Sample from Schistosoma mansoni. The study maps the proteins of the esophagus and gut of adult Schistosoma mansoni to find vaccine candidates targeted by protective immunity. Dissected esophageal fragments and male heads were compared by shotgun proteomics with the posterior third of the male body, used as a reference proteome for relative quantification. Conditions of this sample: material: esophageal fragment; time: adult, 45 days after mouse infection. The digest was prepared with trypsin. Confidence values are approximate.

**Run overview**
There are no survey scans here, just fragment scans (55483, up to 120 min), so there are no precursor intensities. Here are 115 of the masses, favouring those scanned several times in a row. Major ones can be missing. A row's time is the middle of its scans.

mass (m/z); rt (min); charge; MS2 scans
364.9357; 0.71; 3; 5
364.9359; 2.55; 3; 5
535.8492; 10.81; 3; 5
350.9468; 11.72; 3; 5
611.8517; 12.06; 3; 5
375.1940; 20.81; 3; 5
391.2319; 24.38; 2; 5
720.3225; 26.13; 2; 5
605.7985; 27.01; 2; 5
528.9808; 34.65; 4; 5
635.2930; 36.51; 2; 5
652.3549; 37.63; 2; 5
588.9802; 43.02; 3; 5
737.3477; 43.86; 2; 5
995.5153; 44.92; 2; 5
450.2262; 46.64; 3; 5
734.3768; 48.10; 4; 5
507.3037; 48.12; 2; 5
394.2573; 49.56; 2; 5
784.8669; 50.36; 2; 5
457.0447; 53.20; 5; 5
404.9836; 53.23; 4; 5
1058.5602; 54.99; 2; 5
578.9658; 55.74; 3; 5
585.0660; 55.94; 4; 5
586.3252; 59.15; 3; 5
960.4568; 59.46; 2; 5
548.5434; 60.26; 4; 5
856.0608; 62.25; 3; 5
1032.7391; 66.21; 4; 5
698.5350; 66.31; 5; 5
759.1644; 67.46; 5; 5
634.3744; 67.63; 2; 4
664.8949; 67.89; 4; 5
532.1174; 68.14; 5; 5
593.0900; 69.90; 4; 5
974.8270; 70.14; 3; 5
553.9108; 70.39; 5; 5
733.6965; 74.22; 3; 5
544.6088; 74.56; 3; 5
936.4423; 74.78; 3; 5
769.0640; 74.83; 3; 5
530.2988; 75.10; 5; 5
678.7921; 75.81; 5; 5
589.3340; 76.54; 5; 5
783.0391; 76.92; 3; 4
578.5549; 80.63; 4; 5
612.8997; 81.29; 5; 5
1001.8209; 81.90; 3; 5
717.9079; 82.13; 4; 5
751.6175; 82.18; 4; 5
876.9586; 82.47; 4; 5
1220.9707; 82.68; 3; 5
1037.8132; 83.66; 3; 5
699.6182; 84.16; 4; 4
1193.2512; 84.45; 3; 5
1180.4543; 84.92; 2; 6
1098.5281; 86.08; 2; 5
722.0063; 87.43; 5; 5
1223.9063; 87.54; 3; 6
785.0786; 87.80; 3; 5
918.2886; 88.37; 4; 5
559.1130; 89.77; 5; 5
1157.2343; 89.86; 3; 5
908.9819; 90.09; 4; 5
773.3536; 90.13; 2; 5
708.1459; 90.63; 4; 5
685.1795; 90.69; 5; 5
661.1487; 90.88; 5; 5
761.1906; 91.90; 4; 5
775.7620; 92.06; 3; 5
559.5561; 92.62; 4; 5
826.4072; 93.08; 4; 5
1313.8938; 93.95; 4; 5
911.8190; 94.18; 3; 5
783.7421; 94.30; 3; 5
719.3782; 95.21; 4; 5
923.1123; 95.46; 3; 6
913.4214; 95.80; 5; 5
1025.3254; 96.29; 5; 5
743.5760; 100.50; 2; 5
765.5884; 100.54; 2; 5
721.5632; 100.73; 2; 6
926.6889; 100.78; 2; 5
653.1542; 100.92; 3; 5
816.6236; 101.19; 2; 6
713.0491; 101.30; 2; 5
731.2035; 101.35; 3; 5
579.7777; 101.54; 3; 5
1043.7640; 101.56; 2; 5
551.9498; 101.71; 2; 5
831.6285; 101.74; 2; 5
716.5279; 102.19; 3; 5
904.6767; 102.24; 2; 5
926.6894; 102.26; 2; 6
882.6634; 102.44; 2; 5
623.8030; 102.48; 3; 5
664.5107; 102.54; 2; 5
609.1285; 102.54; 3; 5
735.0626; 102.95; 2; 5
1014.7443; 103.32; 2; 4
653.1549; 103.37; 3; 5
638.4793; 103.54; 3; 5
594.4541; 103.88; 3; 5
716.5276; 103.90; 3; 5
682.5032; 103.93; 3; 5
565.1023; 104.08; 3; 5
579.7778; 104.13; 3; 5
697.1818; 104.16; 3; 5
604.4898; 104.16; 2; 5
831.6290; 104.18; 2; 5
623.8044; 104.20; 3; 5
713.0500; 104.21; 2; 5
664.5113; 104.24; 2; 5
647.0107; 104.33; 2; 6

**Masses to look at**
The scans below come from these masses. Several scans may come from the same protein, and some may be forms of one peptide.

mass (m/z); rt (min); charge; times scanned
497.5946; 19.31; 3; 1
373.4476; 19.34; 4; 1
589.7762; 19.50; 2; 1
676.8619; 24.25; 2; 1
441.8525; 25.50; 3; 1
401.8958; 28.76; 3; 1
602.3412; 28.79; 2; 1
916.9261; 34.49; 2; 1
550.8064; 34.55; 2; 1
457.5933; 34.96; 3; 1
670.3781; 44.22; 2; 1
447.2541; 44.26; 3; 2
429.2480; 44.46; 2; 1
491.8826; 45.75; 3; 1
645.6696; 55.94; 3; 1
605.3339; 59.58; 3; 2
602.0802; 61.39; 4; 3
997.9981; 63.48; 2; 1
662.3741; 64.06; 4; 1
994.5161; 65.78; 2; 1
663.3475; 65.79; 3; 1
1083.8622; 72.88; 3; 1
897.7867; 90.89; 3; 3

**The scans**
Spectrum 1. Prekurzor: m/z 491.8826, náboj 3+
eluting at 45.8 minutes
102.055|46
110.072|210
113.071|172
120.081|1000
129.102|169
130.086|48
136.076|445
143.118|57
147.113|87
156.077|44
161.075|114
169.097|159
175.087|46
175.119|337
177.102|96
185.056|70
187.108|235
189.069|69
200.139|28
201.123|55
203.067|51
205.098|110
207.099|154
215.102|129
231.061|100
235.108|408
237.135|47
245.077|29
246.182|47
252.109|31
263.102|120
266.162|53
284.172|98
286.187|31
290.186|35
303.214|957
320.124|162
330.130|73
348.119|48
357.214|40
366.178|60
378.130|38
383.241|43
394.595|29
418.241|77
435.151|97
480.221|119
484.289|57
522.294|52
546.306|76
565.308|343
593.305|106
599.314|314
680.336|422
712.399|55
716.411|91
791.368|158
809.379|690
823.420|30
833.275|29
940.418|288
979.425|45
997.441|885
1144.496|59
Peak labels:
* 175.119 = y1
* 303.214 = y2
* 418.241 = y3
* 565.308 = y4
* 680.336 = y5
* 809.379 = y6
* 940.418 = y7
* 997.441 = y8
* 215.102 = b2
* 330.130 = b3
* 286.187 = y2-NH3
* 791.368 = y6-H2O
* 979.425 = y8-H2O
* 187.108 = a2
* 161.075 = internal GM-CO
* 177.102 = internal FG-CO
* 189.069 = internal GM
* 203.067 = internal DD-CO
* 205.098 = internal FG
* 231.061 = internal DD
* 235.108 = internal DF-CO
* 245.077 = internal ED
* 263.102 = internal DF
* 320.124 = internal DFG
* 378.130 = internal DDF
* 435.151 = internal DDFG
* 102.055 = Imm-E
* 120.081 = Imm-F
Putative IDs:
  VDDFGMEDFDKR | 99%
Source protein: NADH dehydrogenase [ubiquinone] 1 beta subcomplex subunit 6 (G4VSL8)
Probable second peptide in the scan: IRDVDLNQFEVK/3 at m/z 492.60, with y1 147.113, y2 246.182, b4 484.289, y4 522.294, b5 599.314, b6 712.399

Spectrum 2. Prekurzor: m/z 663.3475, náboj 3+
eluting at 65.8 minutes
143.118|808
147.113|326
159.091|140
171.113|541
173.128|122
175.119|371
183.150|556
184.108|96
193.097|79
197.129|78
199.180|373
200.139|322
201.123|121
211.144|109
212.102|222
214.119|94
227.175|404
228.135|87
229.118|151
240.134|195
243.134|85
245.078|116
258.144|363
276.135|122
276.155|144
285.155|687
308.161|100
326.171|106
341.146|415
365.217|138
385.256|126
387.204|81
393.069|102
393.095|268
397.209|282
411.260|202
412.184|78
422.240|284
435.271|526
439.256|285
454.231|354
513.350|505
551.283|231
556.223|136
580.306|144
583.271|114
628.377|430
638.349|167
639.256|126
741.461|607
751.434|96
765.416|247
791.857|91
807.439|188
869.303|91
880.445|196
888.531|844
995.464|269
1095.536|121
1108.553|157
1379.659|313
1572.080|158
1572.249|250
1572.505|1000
Peak labels:
* 147.113 = y1
* 422.240 = y3
* 551.283 = y4
* 765.416 = y6
* 880.445 = y7
* 995.464 = y8
* 1108.553 = y9
* 227.175 = b2
* 638.349 = b6
* 751.434 = b7
* 258.144 = y2-NH3
* 199.180 = a2
Putative IDs:
  ILAPNELELDDTLEFQK | 99%
Source protein: Short neuropeptide F (A0A3Q0KLH1)

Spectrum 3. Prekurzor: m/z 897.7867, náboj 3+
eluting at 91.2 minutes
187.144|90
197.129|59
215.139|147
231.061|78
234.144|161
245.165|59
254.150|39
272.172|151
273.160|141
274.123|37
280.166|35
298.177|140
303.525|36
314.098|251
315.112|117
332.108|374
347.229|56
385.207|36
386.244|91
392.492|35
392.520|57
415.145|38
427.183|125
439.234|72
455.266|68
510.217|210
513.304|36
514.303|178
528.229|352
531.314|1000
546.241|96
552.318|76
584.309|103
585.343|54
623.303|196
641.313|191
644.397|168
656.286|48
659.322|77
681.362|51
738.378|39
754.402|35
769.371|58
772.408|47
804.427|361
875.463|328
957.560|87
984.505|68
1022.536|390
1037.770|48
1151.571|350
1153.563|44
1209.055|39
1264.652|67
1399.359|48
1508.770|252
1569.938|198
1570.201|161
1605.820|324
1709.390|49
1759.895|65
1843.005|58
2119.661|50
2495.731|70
Peak labels:
* 234.144 = y2
* 347.229 = y3
* 531.314 = y5
* 644.397 = y6
* 804.427 = y7
* 875.463 = y8
* 1022.536 = y9
* 1151.571 = y10
* 1264.652 = y11
* 1508.770 = y13
* 1605.820 = y14
* 1759.895 = y16
* 231.061 = b2
* 332.108 = b3
* 546.241 = b5
* 659.322 = b6
* 772.408 = b7
* 513.304 = y5-H2O
* 314.098 = b3-H2O
* 427.183 = b4-H2O
* 528.229 = b5-H2O
* 641.313 = b6-H2O
* 754.402 = b7-H2O
* 187.144 = internal TI-CO
* 197.129 = internal TI-H2O
* 215.139 = internal TI
* 274.123 = internal IC[+57.0215]
* 280.166 = internal LPS-H2O
* 298.177 = internal LPS
* 315.112 = internal C[+57.0215]GP
* 385.207 = internal PSLS
* 439.234 = internal PPPF
* 455.266 = internal PPFI
* 552.318 = internal PPPFI
* 584.309 = internal PPFIE
* 681.362 = internal PPPFIE
Putative IDs:
  DDTITLIC[+57.0215]GPPPFIEFAC[+57.0215]LPSLSK | 99%
Source protein: NADH-cytochrome b5 reductase (G4LXR9)

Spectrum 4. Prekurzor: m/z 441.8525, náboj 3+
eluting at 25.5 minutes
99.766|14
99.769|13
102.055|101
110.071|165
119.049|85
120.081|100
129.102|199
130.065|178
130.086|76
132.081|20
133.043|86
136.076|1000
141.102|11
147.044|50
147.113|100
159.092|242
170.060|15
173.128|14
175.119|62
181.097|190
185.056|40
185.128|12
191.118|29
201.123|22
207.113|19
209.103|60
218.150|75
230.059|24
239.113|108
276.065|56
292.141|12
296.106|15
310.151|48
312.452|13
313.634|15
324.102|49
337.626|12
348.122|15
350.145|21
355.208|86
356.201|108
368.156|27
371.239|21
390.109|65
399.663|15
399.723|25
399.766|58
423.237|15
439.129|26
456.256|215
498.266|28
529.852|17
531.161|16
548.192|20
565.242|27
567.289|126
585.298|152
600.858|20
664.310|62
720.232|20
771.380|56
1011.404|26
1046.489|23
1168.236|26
Peak labels:
* 147.113 = y1
* 218.150 = y2
* 355.208 = y3
* 456.256 = y4
* 585.298 = y5
* 771.380 = y6
* 324.102 = b2
* 439.129 = b3
* 129.102 = y1-H2O
* 130.086 = y1-NH3
* 201.123 = y2-NH3
* 567.289 = y5-H2O
* 296.106 = a2
* 209.103 = internal HA
* 239.113 = internal TH
* 276.065 = internal C[+57.0215]D
* 292.141 = internal THA-H2O
* 310.151 = internal THA
* 350.145 = internal ETH-H2O
* 368.156 = internal ETH
* 390.109 = internal C[+57.0215]DN
* 102.055 = Imm-E
* 110.071 = Imm-H
* 133.043 = Imm-C(cam)
* 136.076 = Imm-Y
* 159.092 = Imm-W
Putative IDs:
  YC[+57.0215]DNWETHAK | 99%
Source protein: NADH dehydrogenase [ubiquinone] 1 beta subcomplex subunit 6 (G4VSL8)

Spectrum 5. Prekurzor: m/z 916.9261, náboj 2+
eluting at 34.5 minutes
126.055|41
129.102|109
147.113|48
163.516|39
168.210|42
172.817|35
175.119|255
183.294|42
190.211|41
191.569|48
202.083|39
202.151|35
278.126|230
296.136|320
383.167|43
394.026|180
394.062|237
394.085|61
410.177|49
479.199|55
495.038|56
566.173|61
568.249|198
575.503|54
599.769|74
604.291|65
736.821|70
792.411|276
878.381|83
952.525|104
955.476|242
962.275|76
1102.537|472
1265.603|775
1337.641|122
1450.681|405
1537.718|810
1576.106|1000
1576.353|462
Peak labels:
* 175.119 = y1
* 792.411 = y7
* 955.476 = y8
* 1102.537 = y9
* 1265.603 = y10
* 1450.681 = y12
* 1537.718 = y13
* 296.136 = b3
* 383.167 = b4
* 568.249 = b6
* 878.381 = b8
* 278.126 = b3-H2O
* 479.199 = b5-H2O
* 202.083 = internal SN
* 410.177 = internal AHSN
Putative IDs:
  SAHSNAYFYGFGNNKR | 90%
Source protein: CAAX prenyl protease (G4VC95)

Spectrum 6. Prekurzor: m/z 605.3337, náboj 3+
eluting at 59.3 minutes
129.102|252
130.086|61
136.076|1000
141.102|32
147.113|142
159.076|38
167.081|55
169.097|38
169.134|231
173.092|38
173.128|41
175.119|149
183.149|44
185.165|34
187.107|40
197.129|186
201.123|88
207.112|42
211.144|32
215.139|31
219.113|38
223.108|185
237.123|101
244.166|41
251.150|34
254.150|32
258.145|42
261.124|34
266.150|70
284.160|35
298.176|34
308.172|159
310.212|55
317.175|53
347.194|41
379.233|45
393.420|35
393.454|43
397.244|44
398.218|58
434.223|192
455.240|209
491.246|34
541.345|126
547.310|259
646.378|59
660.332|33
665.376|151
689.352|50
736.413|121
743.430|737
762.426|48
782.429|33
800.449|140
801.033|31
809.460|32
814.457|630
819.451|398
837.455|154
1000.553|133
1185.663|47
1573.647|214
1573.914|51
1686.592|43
Peak labels:
* 147.113 = y1
* 434.223 = y4
* 547.310 = y5
* 800.449 = y14^2
* 129.102 = y1-H2O
* 130.086 = y1-NH3
* 258.145 = y2-H2O
* 187.107 = a2
Putative IDs:
  DVKSC[+57.0215]LSVHKLLTGEK | 90%
Source protein: Prolyl endopeptidase (W8GKU3)

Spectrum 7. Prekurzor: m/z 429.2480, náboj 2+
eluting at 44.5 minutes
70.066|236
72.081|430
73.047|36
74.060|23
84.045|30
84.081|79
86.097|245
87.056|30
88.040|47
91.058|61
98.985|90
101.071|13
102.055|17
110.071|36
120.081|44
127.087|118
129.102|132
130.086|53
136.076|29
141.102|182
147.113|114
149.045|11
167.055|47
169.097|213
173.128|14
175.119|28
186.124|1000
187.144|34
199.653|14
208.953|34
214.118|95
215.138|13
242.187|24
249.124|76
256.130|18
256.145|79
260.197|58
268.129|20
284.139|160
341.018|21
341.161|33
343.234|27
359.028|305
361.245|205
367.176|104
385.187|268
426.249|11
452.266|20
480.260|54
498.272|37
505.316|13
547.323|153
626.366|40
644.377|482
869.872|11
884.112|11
Peak labels:
* 147.113 = y1
* 260.197 = y2
* 361.245 = y3
* 547.323 = y4
* 644.377 = y5
* 214.118 = b2
* 129.102 = y1-H2O
* 130.086 = y1-NH3
* 242.187 = y2-H2O
* 343.234 = y3-H2O
* 626.366 = y5-H2O
* 87.056 = a1
* 186.124 = a2
* 187.144 = internal TL-CO
* 215.138 = internal TL
* 256.145 = internal PW-CO
* 284.139 = internal PW
* 367.176 = internal PWT-H2O
* 385.187 = internal PWT
* 498.272 = internal PWTL
* 70.066 = Imm-P
* 72.081 = Imm-V
* 74.060 = Imm-T
* 84.081 = Imm-K-NH3
* 86.097 = Imm-L/I
Putative IDs:
  NVPWTLK | 99%
Source protein: Putative methionyl-tRNA synthetase (G4V705)

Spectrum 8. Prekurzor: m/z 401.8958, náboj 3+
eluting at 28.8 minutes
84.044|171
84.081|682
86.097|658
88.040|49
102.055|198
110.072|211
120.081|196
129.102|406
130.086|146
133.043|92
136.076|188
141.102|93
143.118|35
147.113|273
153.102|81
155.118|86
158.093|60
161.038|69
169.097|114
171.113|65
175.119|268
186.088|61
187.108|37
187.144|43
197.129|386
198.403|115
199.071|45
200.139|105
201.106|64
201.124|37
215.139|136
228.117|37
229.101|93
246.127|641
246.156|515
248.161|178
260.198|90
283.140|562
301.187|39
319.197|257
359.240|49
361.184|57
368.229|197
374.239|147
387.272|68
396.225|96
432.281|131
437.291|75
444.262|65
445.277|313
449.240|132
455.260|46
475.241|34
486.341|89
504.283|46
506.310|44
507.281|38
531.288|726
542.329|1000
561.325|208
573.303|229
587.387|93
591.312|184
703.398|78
Peak labels:
* 147.113 = y1
* 260.198 = y2
* 374.239 = y3
* 445.277 = y4
* 542.329 = y5
* 504.283 = b4
* 591.312 = b5
* 129.102 = y1-H2O
* 130.086 = y1-NH3
* 573.303 = b5-H2O
* 396.225 = parent-NH3^3
* 283.140 = internal PAN
* 84.044 = Imm-E-H2O
* 84.081 = Imm-K-NH3
* 86.097 = Imm-L/I
* 102.055 = Imm-E
* 120.081 = Imm-F
Putative IDs:
  KFVESAPANIK | 99%
Source protein: Mitochondrial 60S ribosomal protein L7/L12,putative (G4LVG9)

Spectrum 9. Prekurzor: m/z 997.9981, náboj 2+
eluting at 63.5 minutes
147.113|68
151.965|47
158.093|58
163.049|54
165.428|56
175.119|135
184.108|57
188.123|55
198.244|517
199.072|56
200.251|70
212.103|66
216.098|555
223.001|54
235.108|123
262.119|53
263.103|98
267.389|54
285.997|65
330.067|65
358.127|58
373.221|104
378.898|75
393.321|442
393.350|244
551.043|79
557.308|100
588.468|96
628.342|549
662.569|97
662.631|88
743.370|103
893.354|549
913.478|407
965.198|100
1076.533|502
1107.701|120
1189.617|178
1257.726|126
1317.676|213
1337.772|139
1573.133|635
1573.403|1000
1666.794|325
Peak labels:
* 175.119 = y1
* 373.221 = y3
* 557.308 = y5
* 628.342 = y6
* 743.370 = y7
* 913.478 = y9
* 1076.533 = y10
* 1189.617 = y11
* 1317.676 = y13
* 1666.794 = y16
* 216.098 = b2
* 158.093 = y1-NH3
* 199.072 = b2-NH3
Putative IDs:
  TNISFDGALYGLDAPSPTR | 99%
Source protein: High voltage-activated calcium channel beta subunit CavB1 (Q95US7)

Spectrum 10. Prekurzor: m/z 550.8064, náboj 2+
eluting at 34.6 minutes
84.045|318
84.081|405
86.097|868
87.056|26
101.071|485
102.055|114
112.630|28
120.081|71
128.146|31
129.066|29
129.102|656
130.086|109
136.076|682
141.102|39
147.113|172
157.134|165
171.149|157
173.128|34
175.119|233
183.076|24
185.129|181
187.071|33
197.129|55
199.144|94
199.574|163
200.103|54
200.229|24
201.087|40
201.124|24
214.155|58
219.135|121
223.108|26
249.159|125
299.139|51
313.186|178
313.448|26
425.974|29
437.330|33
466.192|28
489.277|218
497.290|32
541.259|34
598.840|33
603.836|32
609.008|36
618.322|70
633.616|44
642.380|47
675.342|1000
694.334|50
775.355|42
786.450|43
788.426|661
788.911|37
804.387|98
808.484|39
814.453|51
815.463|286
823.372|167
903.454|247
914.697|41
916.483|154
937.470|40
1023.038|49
Peak labels:
* 175.119 = y1
* 489.277 = y4
* 618.322 = y5
* 675.342 = y6
* 788.426 = y7
* 916.483 = y8
* 185.129 = b2
* 313.186 = b3
* 157.134 = a2
* 84.045 = Imm-E-H2O
* 86.097 = Imm-L/I
* 87.056 = Imm-N
* 101.071 = Imm-Q
* 102.055 = Imm-E
Putative IDs:
  LAQLGESNLR | 99%
Source protein: Putative helicase (A0A5K4E9R8)

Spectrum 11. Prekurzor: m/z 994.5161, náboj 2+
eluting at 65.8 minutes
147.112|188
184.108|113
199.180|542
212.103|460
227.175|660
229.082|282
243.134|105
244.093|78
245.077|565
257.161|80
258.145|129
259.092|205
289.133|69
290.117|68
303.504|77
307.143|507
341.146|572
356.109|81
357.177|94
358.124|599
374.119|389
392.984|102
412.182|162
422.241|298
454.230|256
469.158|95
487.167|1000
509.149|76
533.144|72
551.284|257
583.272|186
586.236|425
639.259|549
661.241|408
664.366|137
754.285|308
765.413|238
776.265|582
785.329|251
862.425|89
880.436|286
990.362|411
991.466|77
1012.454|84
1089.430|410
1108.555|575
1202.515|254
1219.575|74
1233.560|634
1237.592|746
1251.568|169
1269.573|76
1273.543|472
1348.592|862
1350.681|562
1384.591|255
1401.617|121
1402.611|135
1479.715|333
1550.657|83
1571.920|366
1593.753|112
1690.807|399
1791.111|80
The same neutral mass as scan 2, at another charge and at about the same time. Shared peaks include that scan's b2, y1, y3, y4, y6, y7 and y9.
Peak labels:
* 147.112 = y1
* 422.241 = y3
* 551.284 = y4
* 664.366 = y5
* 765.413 = y6
* 880.436 = y7
* 1108.555 = y9
* 1237.592 = y10
* 1350.681 = y11
* 1479.715 = y12
* 1593.753 = y13
* 1690.807 = y14
* 227.175 = b2
* 257.161 = y2-H2O
* 258.145 = y2-NH3
* 862.425 = y7-H2O
* 1219.575 = y10-H2O
* 199.180 = a2
* 341.146 = internal PNE
* 357.177 = internal NEL
* 412.182 = internal APNE
* 454.230 = internal PNEL
* 583.272 = internal PNELE
Putative IDs:
  ILAPNELELDDTLEFQK | 99%
Source protein: Short neuropeptide F (A0A3Q0KLH1)

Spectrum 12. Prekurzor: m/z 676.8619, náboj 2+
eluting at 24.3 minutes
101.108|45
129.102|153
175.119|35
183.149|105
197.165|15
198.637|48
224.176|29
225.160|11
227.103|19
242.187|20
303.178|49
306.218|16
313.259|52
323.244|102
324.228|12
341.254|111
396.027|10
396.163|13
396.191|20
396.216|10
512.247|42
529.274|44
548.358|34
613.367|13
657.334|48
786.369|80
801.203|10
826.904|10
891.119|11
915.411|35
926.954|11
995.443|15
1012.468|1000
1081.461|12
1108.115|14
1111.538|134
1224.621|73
Peak labels:
* 175.119 = y1
* 303.178 = y2
* 529.274 = y4
* 657.334 = y5
* 786.369 = y6
* 915.411 = y7
* 1012.468 = y8
* 1111.538 = y9
* 1224.621 = y10
* 242.187 = b2
* 341.254 = b3
* 512.247 = y4-NH3
* 995.443 = y8-NH3
* 224.176 = b2-H2O
* 225.160 = b2-NH3
* 323.244 = b3-H2O
* 324.228 = b3-NH3
* 101.108 = a1
* 313.259 = a3
* 227.103 = internal PE
Putative IDs:
  KLVPEEQPEQR | 99%
Source protein: Putative methionyl-tRNA synthetase (G4V705)

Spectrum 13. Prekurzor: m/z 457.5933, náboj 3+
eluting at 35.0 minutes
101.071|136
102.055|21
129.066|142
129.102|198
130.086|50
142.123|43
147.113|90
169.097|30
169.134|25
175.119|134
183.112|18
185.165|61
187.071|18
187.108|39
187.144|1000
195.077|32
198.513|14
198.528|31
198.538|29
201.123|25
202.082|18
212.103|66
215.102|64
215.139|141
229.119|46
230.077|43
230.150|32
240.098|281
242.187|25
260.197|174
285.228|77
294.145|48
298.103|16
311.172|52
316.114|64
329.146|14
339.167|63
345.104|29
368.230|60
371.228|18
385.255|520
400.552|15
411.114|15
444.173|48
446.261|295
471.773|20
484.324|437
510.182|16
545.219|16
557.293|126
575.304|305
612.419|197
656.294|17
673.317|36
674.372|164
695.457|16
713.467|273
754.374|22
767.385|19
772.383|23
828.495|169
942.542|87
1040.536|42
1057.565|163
Peak labels:
* 175.119 = y1
* 385.255 = y3
* 484.324 = y4
* 612.419 = y5
* 713.467 = y6
* 828.495 = y7
* 942.542 = y8
* 471.773 = y8^2
* 1057.565 = y9
* 215.139 = b2
* 368.230 = y3-NH3
* 695.457 = y6-H2O
* 1040.536 = y9-NH3
* 187.144 = a2
* 187.108 = internal VD-CO
* 202.082 = internal DN-CO
* 215.102 = internal VD
* 230.077 = internal DN
* 230.150 = internal TK
* 329.146 = internal VDN
* 345.104 = internal DND
* 444.173 = internal VDND
Putative IDs:
  TLVDNDTKVPLR | 99%
Source protein: NADH-cytochrome b5 reductase (G4LXR9)

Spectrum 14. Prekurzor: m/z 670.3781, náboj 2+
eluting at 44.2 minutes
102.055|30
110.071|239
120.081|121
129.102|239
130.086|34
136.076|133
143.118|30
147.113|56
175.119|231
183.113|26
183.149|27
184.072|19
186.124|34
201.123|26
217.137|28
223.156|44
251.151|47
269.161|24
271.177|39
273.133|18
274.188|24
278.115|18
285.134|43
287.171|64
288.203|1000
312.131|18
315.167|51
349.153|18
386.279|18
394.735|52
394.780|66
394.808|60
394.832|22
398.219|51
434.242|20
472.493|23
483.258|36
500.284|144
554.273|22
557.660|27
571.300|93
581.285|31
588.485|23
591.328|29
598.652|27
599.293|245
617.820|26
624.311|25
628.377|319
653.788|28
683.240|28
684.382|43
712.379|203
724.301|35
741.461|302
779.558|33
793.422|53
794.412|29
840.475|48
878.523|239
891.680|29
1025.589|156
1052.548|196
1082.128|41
Peak labels:
* 175.119 = y1
* 288.203 = y2
* 500.284 = y4
* 628.377 = y5
* 741.461 = y6
* 878.523 = y7
* 1025.589 = y8
* 315.167 = b4
* 599.293 = b6
* 712.379 = b7
* 840.475 = b8
* 1052.548 = b10
* 271.177 = y2-NH3
* 483.258 = y4-NH3
* 184.072 = b3-H2O
* 581.285 = b6-H2O
* 287.171 = a4
* 571.300 = a6
* 684.382 = a7
* 223.156 = internal HI-CO
* 251.151 = internal HI
* 285.134 = internal FH
* 398.219 = internal LFH
* 110.071 = Imm-H
* 120.081 = Imm-F
Putative IDs:
  GSGLFHIKPDLR | 99%
Source protein: NADH-cytochrome b5 reductase (G4LXR9)

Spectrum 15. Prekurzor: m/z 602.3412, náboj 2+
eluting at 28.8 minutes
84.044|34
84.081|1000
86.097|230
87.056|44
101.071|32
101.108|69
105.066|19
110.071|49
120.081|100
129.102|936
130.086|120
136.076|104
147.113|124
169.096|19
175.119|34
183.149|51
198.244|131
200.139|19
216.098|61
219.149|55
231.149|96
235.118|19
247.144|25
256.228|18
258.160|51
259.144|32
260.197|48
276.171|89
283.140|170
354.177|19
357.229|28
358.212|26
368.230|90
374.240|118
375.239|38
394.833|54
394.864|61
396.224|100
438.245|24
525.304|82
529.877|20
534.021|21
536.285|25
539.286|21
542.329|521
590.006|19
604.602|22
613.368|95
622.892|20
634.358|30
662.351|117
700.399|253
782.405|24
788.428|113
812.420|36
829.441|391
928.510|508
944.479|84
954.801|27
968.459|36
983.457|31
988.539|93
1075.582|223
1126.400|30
Same neutral mass as scan 8, in a different charge state and at about the same time. The peaks in common include scan 8's y1, y2, y3 and y5.
Peak labels:
* 147.113 = y1
* 260.197 = y2
* 374.240 = y3
* 542.329 = y5
* 613.368 = y6
* 700.399 = y7
* 829.441 = y8
* 928.510 = y9
* 1075.582 = y10
* 276.171 = b2
* 375.239 = b3
* 662.351 = b6
* 944.479 = b9
* 129.102 = y1-H2O
* 130.086 = y1-NH3
* 525.304 = y5-NH3
* 258.160 = b2-H2O
* 259.144 = b2-NH3
* 357.229 = b3-H2O
* 358.212 = b3-NH3
* 101.108 = a1
* 634.358 = a6
* 169.096 = internal AP
* 219.149 = internal FV-CO
* 247.144 = internal FV
* 283.140 = internal PAN
* 354.177 = internal APAN
* 396.224 = internal PANI
* 84.044 = Imm-E-H2O
* 84.081 = Imm-K-NH3
* 86.097 = Imm-L/I
* 87.056 = Imm-N
* 120.081 = Imm-F
Putative IDs:
  KFVESAPANIK | 99%
Source protein: Mitochondrial 60S ribosomal protein L7/L12,putative (G4LVG9)

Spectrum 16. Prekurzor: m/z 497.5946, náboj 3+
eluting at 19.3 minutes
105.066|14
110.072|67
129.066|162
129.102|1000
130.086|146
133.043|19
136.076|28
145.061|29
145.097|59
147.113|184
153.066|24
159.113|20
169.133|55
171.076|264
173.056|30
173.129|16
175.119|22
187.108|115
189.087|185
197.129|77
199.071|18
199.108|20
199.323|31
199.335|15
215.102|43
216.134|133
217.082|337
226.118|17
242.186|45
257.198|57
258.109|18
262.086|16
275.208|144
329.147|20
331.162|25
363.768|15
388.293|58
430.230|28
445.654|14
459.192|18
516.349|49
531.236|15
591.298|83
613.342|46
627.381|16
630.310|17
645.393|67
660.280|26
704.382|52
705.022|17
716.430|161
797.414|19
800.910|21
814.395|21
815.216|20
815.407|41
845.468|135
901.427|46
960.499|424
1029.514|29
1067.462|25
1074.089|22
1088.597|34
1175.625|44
Peak labels:
* 147.113 = y1
* 275.208 = y2
* 388.293 = y3
* 516.349 = y4
* 645.393 = y5
* 716.430 = y6
* 845.468 = y7
* 960.499 = y8
* 1088.597 = y9
* 1175.625 = y10
* 217.082 = b2
* 129.102 = y1-H2O
* 130.086 = y1-NH3
* 257.198 = y2-H2O
* 627.381 = y5-H2O
* 199.071 = b2-H2O
* 189.087 = a2
* 329.147 = internal AEQ
* 331.162 = internal SKD
* 430.230 = internal DVSK
Putative IDs:
  TDVSKDEAEQIKK | 99%
Source protein: Mitochondrial 60S ribosomal protein L7/L12,putative (G4LVG9)

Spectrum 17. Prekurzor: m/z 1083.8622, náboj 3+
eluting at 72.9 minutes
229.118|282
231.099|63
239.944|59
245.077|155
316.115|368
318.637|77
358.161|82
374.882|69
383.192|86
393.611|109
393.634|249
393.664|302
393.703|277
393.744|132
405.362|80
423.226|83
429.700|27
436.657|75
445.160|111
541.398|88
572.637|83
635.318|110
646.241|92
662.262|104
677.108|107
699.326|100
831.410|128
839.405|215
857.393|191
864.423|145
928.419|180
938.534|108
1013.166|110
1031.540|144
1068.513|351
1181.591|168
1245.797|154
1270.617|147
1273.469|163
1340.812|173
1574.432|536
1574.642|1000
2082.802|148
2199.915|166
Peak labels:
* 635.318 = y5
* 839.405 = y7
* 1068.513 = y9
* 1181.591 = y10
* 229.118 = b2
* 358.161 = b3
Putative IDs:
  IDEAEPLTEEELAEKEELLTQGFTNWSK | 60%
Source protein: Putative helicase (A0A5K4E9R8), if the peptide is right

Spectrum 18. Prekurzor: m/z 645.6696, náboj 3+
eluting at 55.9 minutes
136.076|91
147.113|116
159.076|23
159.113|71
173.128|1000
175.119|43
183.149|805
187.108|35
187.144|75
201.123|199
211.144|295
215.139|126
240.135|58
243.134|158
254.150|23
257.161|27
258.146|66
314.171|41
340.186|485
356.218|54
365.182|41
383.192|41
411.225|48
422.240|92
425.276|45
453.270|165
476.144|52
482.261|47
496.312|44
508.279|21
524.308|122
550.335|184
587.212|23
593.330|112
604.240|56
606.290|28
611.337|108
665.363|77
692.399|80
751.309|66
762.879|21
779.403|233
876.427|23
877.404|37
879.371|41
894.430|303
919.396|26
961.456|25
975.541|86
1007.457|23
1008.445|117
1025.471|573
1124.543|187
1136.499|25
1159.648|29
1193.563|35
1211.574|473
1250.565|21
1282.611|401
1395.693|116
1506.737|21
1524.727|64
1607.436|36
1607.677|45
Peak labels:
* 147.113 = y1
* 422.240 = y3
* 550.335 = y4
* 665.363 = y5
* 779.403 = y6
* 894.430 = y7
* 1025.471 = y8
* 1124.543 = y9
* 1211.574 = y10
* 606.290 = y10^2
* 1282.611 = y11
* 1395.693 = y12
* 1524.727 = y13
* 762.879 = y13^2
* 201.123 = b2
* 257.161 = y2-H2O
* 258.146 = y2-NH3
* 876.427 = y7-H2O
* 877.404 = y7-NH3
* 1007.457 = y8-H2O
* 1008.445 = y8-NH3
* 1193.563 = y10-H2O
* 1506.737 = y13-H2O
* 173.128 = a2
* 159.076 = internal AS
* 159.113 = internal SV-CO
* 183.149 = internal PI-CO
* 187.108 = internal SV
* 211.144 = internal PI
* 215.139 = internal IE-CO
* 243.134 = internal IE
* 314.171 = internal ELA
* 340.186 = internal PIE
* 356.218 = internal IEL
* 453.270 = internal PIEL
* 476.144 = internal MDND
* 524.308 = internal PIELA
* 611.337 = internal PIELAS
Putative IDs:
  TVPIELASVMDNDKFQK | 99%
Source protein: CAAX prenyl protease (G4VC95)

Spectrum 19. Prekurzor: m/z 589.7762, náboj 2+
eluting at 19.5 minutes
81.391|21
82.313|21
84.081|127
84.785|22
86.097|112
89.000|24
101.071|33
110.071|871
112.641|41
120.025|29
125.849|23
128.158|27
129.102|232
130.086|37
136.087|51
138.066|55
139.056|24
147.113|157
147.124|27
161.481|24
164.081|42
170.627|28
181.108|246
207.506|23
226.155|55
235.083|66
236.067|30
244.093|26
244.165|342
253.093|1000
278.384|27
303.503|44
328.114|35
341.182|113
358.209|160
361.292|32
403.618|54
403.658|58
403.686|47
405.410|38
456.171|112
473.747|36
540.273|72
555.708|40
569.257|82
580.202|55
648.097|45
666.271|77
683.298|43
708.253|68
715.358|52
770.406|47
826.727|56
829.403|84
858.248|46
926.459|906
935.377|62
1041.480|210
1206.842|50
Peak labels:
* 147.113 = y1
* 244.165 = y2
* 358.209 = y3
* 829.403 = y7
* 926.459 = y8
* 1041.480 = y9
* 253.093 = b2
* 580.202 = b5
* 708.253 = b6
* 935.377 = b8
* 129.102 = y1-H2O
* 130.086 = y1-NH3
* 226.155 = y2-H2O
* 341.182 = y3-NH3
* 235.083 = b2-H2O
* 244.093 = internal DQ
* 328.114 = internal DPD
* 456.171 = internal PDDQ
* 569.257 = internal PDDQL
* 683.298 = internal PDDQLN
* 84.081 = Imm-K-NH3
* 86.097 = Imm-L/I
* 101.071 = Imm-Q
* 110.071 = Imm-H
Putative IDs:
  HDPDDQLNPK | 99%
Source protein: Putative methionyl-tRNA synthetase (G4V705)

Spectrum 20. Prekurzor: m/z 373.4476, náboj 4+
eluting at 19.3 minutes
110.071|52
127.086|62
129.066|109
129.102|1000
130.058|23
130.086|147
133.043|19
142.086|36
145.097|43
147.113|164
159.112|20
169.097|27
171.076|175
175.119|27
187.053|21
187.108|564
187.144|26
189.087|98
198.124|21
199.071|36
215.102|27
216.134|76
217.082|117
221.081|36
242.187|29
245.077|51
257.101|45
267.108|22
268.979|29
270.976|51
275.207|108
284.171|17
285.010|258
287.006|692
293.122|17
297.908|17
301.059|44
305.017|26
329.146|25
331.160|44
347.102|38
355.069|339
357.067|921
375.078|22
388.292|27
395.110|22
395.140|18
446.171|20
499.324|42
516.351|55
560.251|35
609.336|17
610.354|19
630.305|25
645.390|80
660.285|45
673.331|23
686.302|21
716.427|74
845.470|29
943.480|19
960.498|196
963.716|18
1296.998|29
Same neutral mass as scan 16, at another charge and at about the same time. Recurring here: that scan's y1, y2, y3, y4, y5, y6, y7 and y8.
Peak labels:
* 147.113 = y1
* 275.207 = y2
* 388.292 = y3
* 516.351 = y4
* 645.390 = y5
* 716.427 = y6
* 845.470 = y7
* 960.498 = y8
* 217.082 = b2
* 129.102 = y1-H2O
* 130.086 = y1-NH3
* 499.324 = y4-NH3
* 943.480 = y8-NH3
* 199.071 = b2-H2O
* 189.087 = a2
Putative IDs:
  TDVSKDEAEQIKK | 99%
Source protein: Mitochondrial 60S ribosomal protein L7/L12,putative (G4LVG9)

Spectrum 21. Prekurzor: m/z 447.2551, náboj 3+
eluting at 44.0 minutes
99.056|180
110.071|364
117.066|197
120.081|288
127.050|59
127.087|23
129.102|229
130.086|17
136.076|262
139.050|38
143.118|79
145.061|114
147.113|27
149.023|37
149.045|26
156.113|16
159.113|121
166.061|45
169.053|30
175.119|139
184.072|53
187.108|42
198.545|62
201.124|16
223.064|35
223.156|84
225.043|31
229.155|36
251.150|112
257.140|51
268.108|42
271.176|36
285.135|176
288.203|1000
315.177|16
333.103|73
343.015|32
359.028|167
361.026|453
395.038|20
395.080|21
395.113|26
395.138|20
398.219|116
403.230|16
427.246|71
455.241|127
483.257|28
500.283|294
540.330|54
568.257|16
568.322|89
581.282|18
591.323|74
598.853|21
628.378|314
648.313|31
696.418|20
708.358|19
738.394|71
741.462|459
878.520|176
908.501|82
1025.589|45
Same neutral mass as scan 14, in a different charge state and at about the same time. Recurring here: scan 14's y1, y2, y4, y5, y6, y7 and y8.
Peak labels:
* 175.119 = y1
* 288.203 = y2
* 403.230 = y3
* 500.283 = y4
* 628.378 = y5
* 741.462 = y6
* 878.520 = y7
* 1025.589 = y8
* 145.061 = b2
* 271.176 = y2-NH3
* 483.257 = y4-NH3
* 127.050 = b2-H2O
* 184.072 = b3-H2O
* 581.282 = b6-H2O
* 117.066 = a2
* 223.156 = internal HI-CO
* 251.150 = internal HI
* 257.140 = internal FH-CO
* 285.135 = internal FH
* 398.219 = internal LFH
* 455.241 = internal GLFH
* 110.071 = Imm-H
* 120.081 = Imm-F
Putative IDs:
  GSGLFHIKPDLR | 99%
Source protein: NADH-cytochrome b5 reductase (G4LXR9)

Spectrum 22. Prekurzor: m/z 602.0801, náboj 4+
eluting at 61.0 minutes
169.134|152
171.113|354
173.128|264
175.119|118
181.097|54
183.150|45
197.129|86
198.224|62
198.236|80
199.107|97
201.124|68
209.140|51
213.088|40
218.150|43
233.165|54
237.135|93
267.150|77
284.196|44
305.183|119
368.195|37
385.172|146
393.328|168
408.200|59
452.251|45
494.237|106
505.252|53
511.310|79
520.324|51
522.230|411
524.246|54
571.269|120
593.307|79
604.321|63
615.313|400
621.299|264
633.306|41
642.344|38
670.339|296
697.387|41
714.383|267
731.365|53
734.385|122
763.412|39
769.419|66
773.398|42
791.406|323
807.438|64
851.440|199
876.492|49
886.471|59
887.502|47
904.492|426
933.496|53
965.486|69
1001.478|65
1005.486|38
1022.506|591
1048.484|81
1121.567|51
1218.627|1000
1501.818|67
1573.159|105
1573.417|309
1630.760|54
Peak labels:
* 218.150 = y2
* 305.183 = y3
* 452.251 = y4
* 615.313 = y5
* 714.383 = y6
* 851.440 = y7
* 965.486 = y8
* 1022.506 = y9
* 1121.567 = y10
* 1218.627 = y11
* 1501.818 = y14
* 171.113 = b2
* 284.196 = b3
* 904.492 = b9
* 201.124 = y2-NH3
* 1005.486 = y9-NH3
* 886.471 = b9-H2O
* 769.419 = b16-NH3^2
* 876.492 = a9
* 169.134 = internal PV-CO
* 181.097 = internal PT-H2O
* 197.129 = internal PV
* 199.107 = internal PT
* 209.140 = internal HV-CO
* 237.135 = internal HV
* 368.195 = internal PVGN
* 385.172 = internal PTAD
* 408.200 = internal VGNH
* 505.252 = internal PVGNH
* 522.230 = internal PTADH
* 604.321 = internal PVGNHV
* 621.299 = internal PTADHV
Putative IDs:
  LGLPTADHVLGLPVGNHVYFSAK | 99%
Source protein: NADH-cytochrome b5 reductase (G4LXR9)

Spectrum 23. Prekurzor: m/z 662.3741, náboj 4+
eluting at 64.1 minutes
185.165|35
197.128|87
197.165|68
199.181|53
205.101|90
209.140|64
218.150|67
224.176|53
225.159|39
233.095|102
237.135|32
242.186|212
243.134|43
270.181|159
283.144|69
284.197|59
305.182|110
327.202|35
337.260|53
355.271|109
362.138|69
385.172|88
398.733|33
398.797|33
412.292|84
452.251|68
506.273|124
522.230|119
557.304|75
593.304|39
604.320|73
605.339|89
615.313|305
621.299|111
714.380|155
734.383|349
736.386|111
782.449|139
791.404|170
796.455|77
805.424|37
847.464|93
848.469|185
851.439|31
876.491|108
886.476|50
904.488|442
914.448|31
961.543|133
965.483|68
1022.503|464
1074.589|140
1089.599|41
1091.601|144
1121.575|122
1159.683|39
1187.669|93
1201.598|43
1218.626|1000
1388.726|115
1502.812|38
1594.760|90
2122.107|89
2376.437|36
Compared with scan 22, this peptide measures about 241.18 Da heavier. Recurring here: that scan's y4, y5, y6, y7, y8, y9, y10 and y11. Moved by the same mass: scan 22's b2 to 412.292 (b4 here).
Peak labels:
* 218.150 = y2
* 305.182 = y3
* 452.251 = y4
* 615.313 = y5
* 714.380 = y6
* 851.439 = y7
* 965.483 = y8
* 1022.503 = y9
* 1121.575 = y10
* 1218.626 = y11
* 1388.726 = y13
* 2122.107 = y20
* 242.186 = b2
* 355.271 = b3
* 412.292 = b4
* 1201.598 = y11-NH3
* 224.176 = b2-H2O
* 225.159 = b2-NH3
* 337.260 = b3-H2O
* 1089.599 = b21-NH3^2
* 197.128 = internal PV
* 209.140 = internal HV-CO
* 237.135 = internal HV
* 270.181 = internal VLG
* 284.197 = internal LGL
* 385.172 = internal PTAD
* 522.230 = internal PTADH
* 604.320 = internal PVGNHV
* 621.299 = internal PTADHV
Putative IDs:
  LKLGLPTADHVLGLPVGNHVYFSAK | 99%
Source protein: NADH-cytochrome b5 reductase (G4LXR9)

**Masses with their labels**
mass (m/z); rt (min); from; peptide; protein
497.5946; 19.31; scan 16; TDVSKDEAEQIKK; Mitochondrial 60S ribosomal protein L7/L12,putative (G4LVG9)
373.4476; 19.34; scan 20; TDVSKDEAEQIKK; Mitochondrial 60S ribosomal protein L7/L12,putative (G4LVG9)
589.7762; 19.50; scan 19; HDPDDQLNPK; Putative methionyl-tRNA synthetase (G4V705)
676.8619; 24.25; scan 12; KLVPEEQPEQR; Putative methionyl-tRNA synthetase (G4V705)
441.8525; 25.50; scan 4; YC[+57.0215]DNWETHAK; NADH dehydrogenase [ubiquinone] 1 beta subcomplex subunit 6 (G4VSL8)
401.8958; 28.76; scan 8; KFVESAPANIK; Mitochondrial 60S ribosomal protein L7/L12,putative (G4LVG9)
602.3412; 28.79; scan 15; KFVESAPANIK; Mitochondrial 60S ribosomal protein L7/L12,putative (G4LVG9)
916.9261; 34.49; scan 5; SAHSNAYFYGFGNNKR; CAAX prenyl protease (G4VC95)
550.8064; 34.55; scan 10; LAQLGESNLR; Putative helicase (A0A5K4E9R8)
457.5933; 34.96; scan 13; TLVDNDTKVPLR; NADH-cytochrome b5 reductase (G4LXR9)
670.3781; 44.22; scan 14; GSGLFHIKPDLR; NADH-cytochrome b5 reductase (G4LXR9)
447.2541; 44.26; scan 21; GSGLFHIKPDLR; NADH-cytochrome b5 reductase (G4LXR9)
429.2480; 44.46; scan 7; NVPWTLK; Putative methionyl-tRNA synthetase (G4V705)
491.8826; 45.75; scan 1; VDDFGMEDFDKR; NADH dehydrogenase [ubiquinone] 1 beta subcomplex subunit 6 (G4VSL8)
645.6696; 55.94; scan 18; TVPIELASVMDNDKFQK; CAAX prenyl protease (G4VC95)
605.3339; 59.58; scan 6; DVKSC[+57.0215]LSVHKLLTGEK; Prolyl endopeptidase (W8GKU3)
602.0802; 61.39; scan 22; LGLPTADHVLGLPVGNHVYFSAK; NADH-cytochrome b5 reductase (G4LXR9)
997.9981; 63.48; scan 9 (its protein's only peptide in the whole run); TNISFDGALYGLDAPSPTR; High voltage-activated calcium channel beta subunit CavB1 (Q95US7) (rests on one peptide)
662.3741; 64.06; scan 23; LKLGLPTADHVLGLPVGNHVYFSAK; NADH-cytochrome b5 reductase (G4LXR9)
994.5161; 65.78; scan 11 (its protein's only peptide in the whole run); ILAPNELELDDTLEFQK; Short neuropeptide F (A0A3Q0KLH1) (rests on one peptide)
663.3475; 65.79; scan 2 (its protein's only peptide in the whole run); ILAPNELELDDTLEFQK; Short neuropeptide F (A0A3Q0KLH1) (rests on one peptide)
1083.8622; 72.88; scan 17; IDEAEPLTEEELAEKEELLTQGFTNWSK (uncertain); Putative helicase (A0A5K4E9R8), if the peptide is right
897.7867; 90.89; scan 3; DDTITLIC[+57.0215]GPPPFIEFAC[+57.0215]LPSLSK; NADH-cytochrome b5 reductase (G4LXR9)

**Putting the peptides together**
- Scans 1 and 4: 2 peptides of NADH dehydrogenase [ubiquinone] 1 beta subcomplex subunit 6 (G4VSL8). These scans cover residues 143-152 and 176-187 of its 200 residues.
- Scans 3, 13, 14, 21, 22 and 23: 5 peptides of NADH-cytochrome b5 reductase (G4LXR9). These scans cover residues 38-49, 63-87, 156-167 and 270-293 of its 304 residues.
- Scans 5 and 18: 2 peptides of CAAX prenyl protease (G4VC95). These scans cover residues 48-64 and 271-286 of its 473 residues.
- Scans 7, 12 and 19: 3 peptides of Putative methionyl-tRNA synthetase (G4V705). These scans cover residues 90-100, 242-251 and 274-280 of its 298 residues.
- Scans 8, 15, 16 and 20: 2 peptides of Mitochondrial 60S ribosomal protein L7/L12,putative (G4LVG9). These scans cover residues 146-169 of its 181 residues.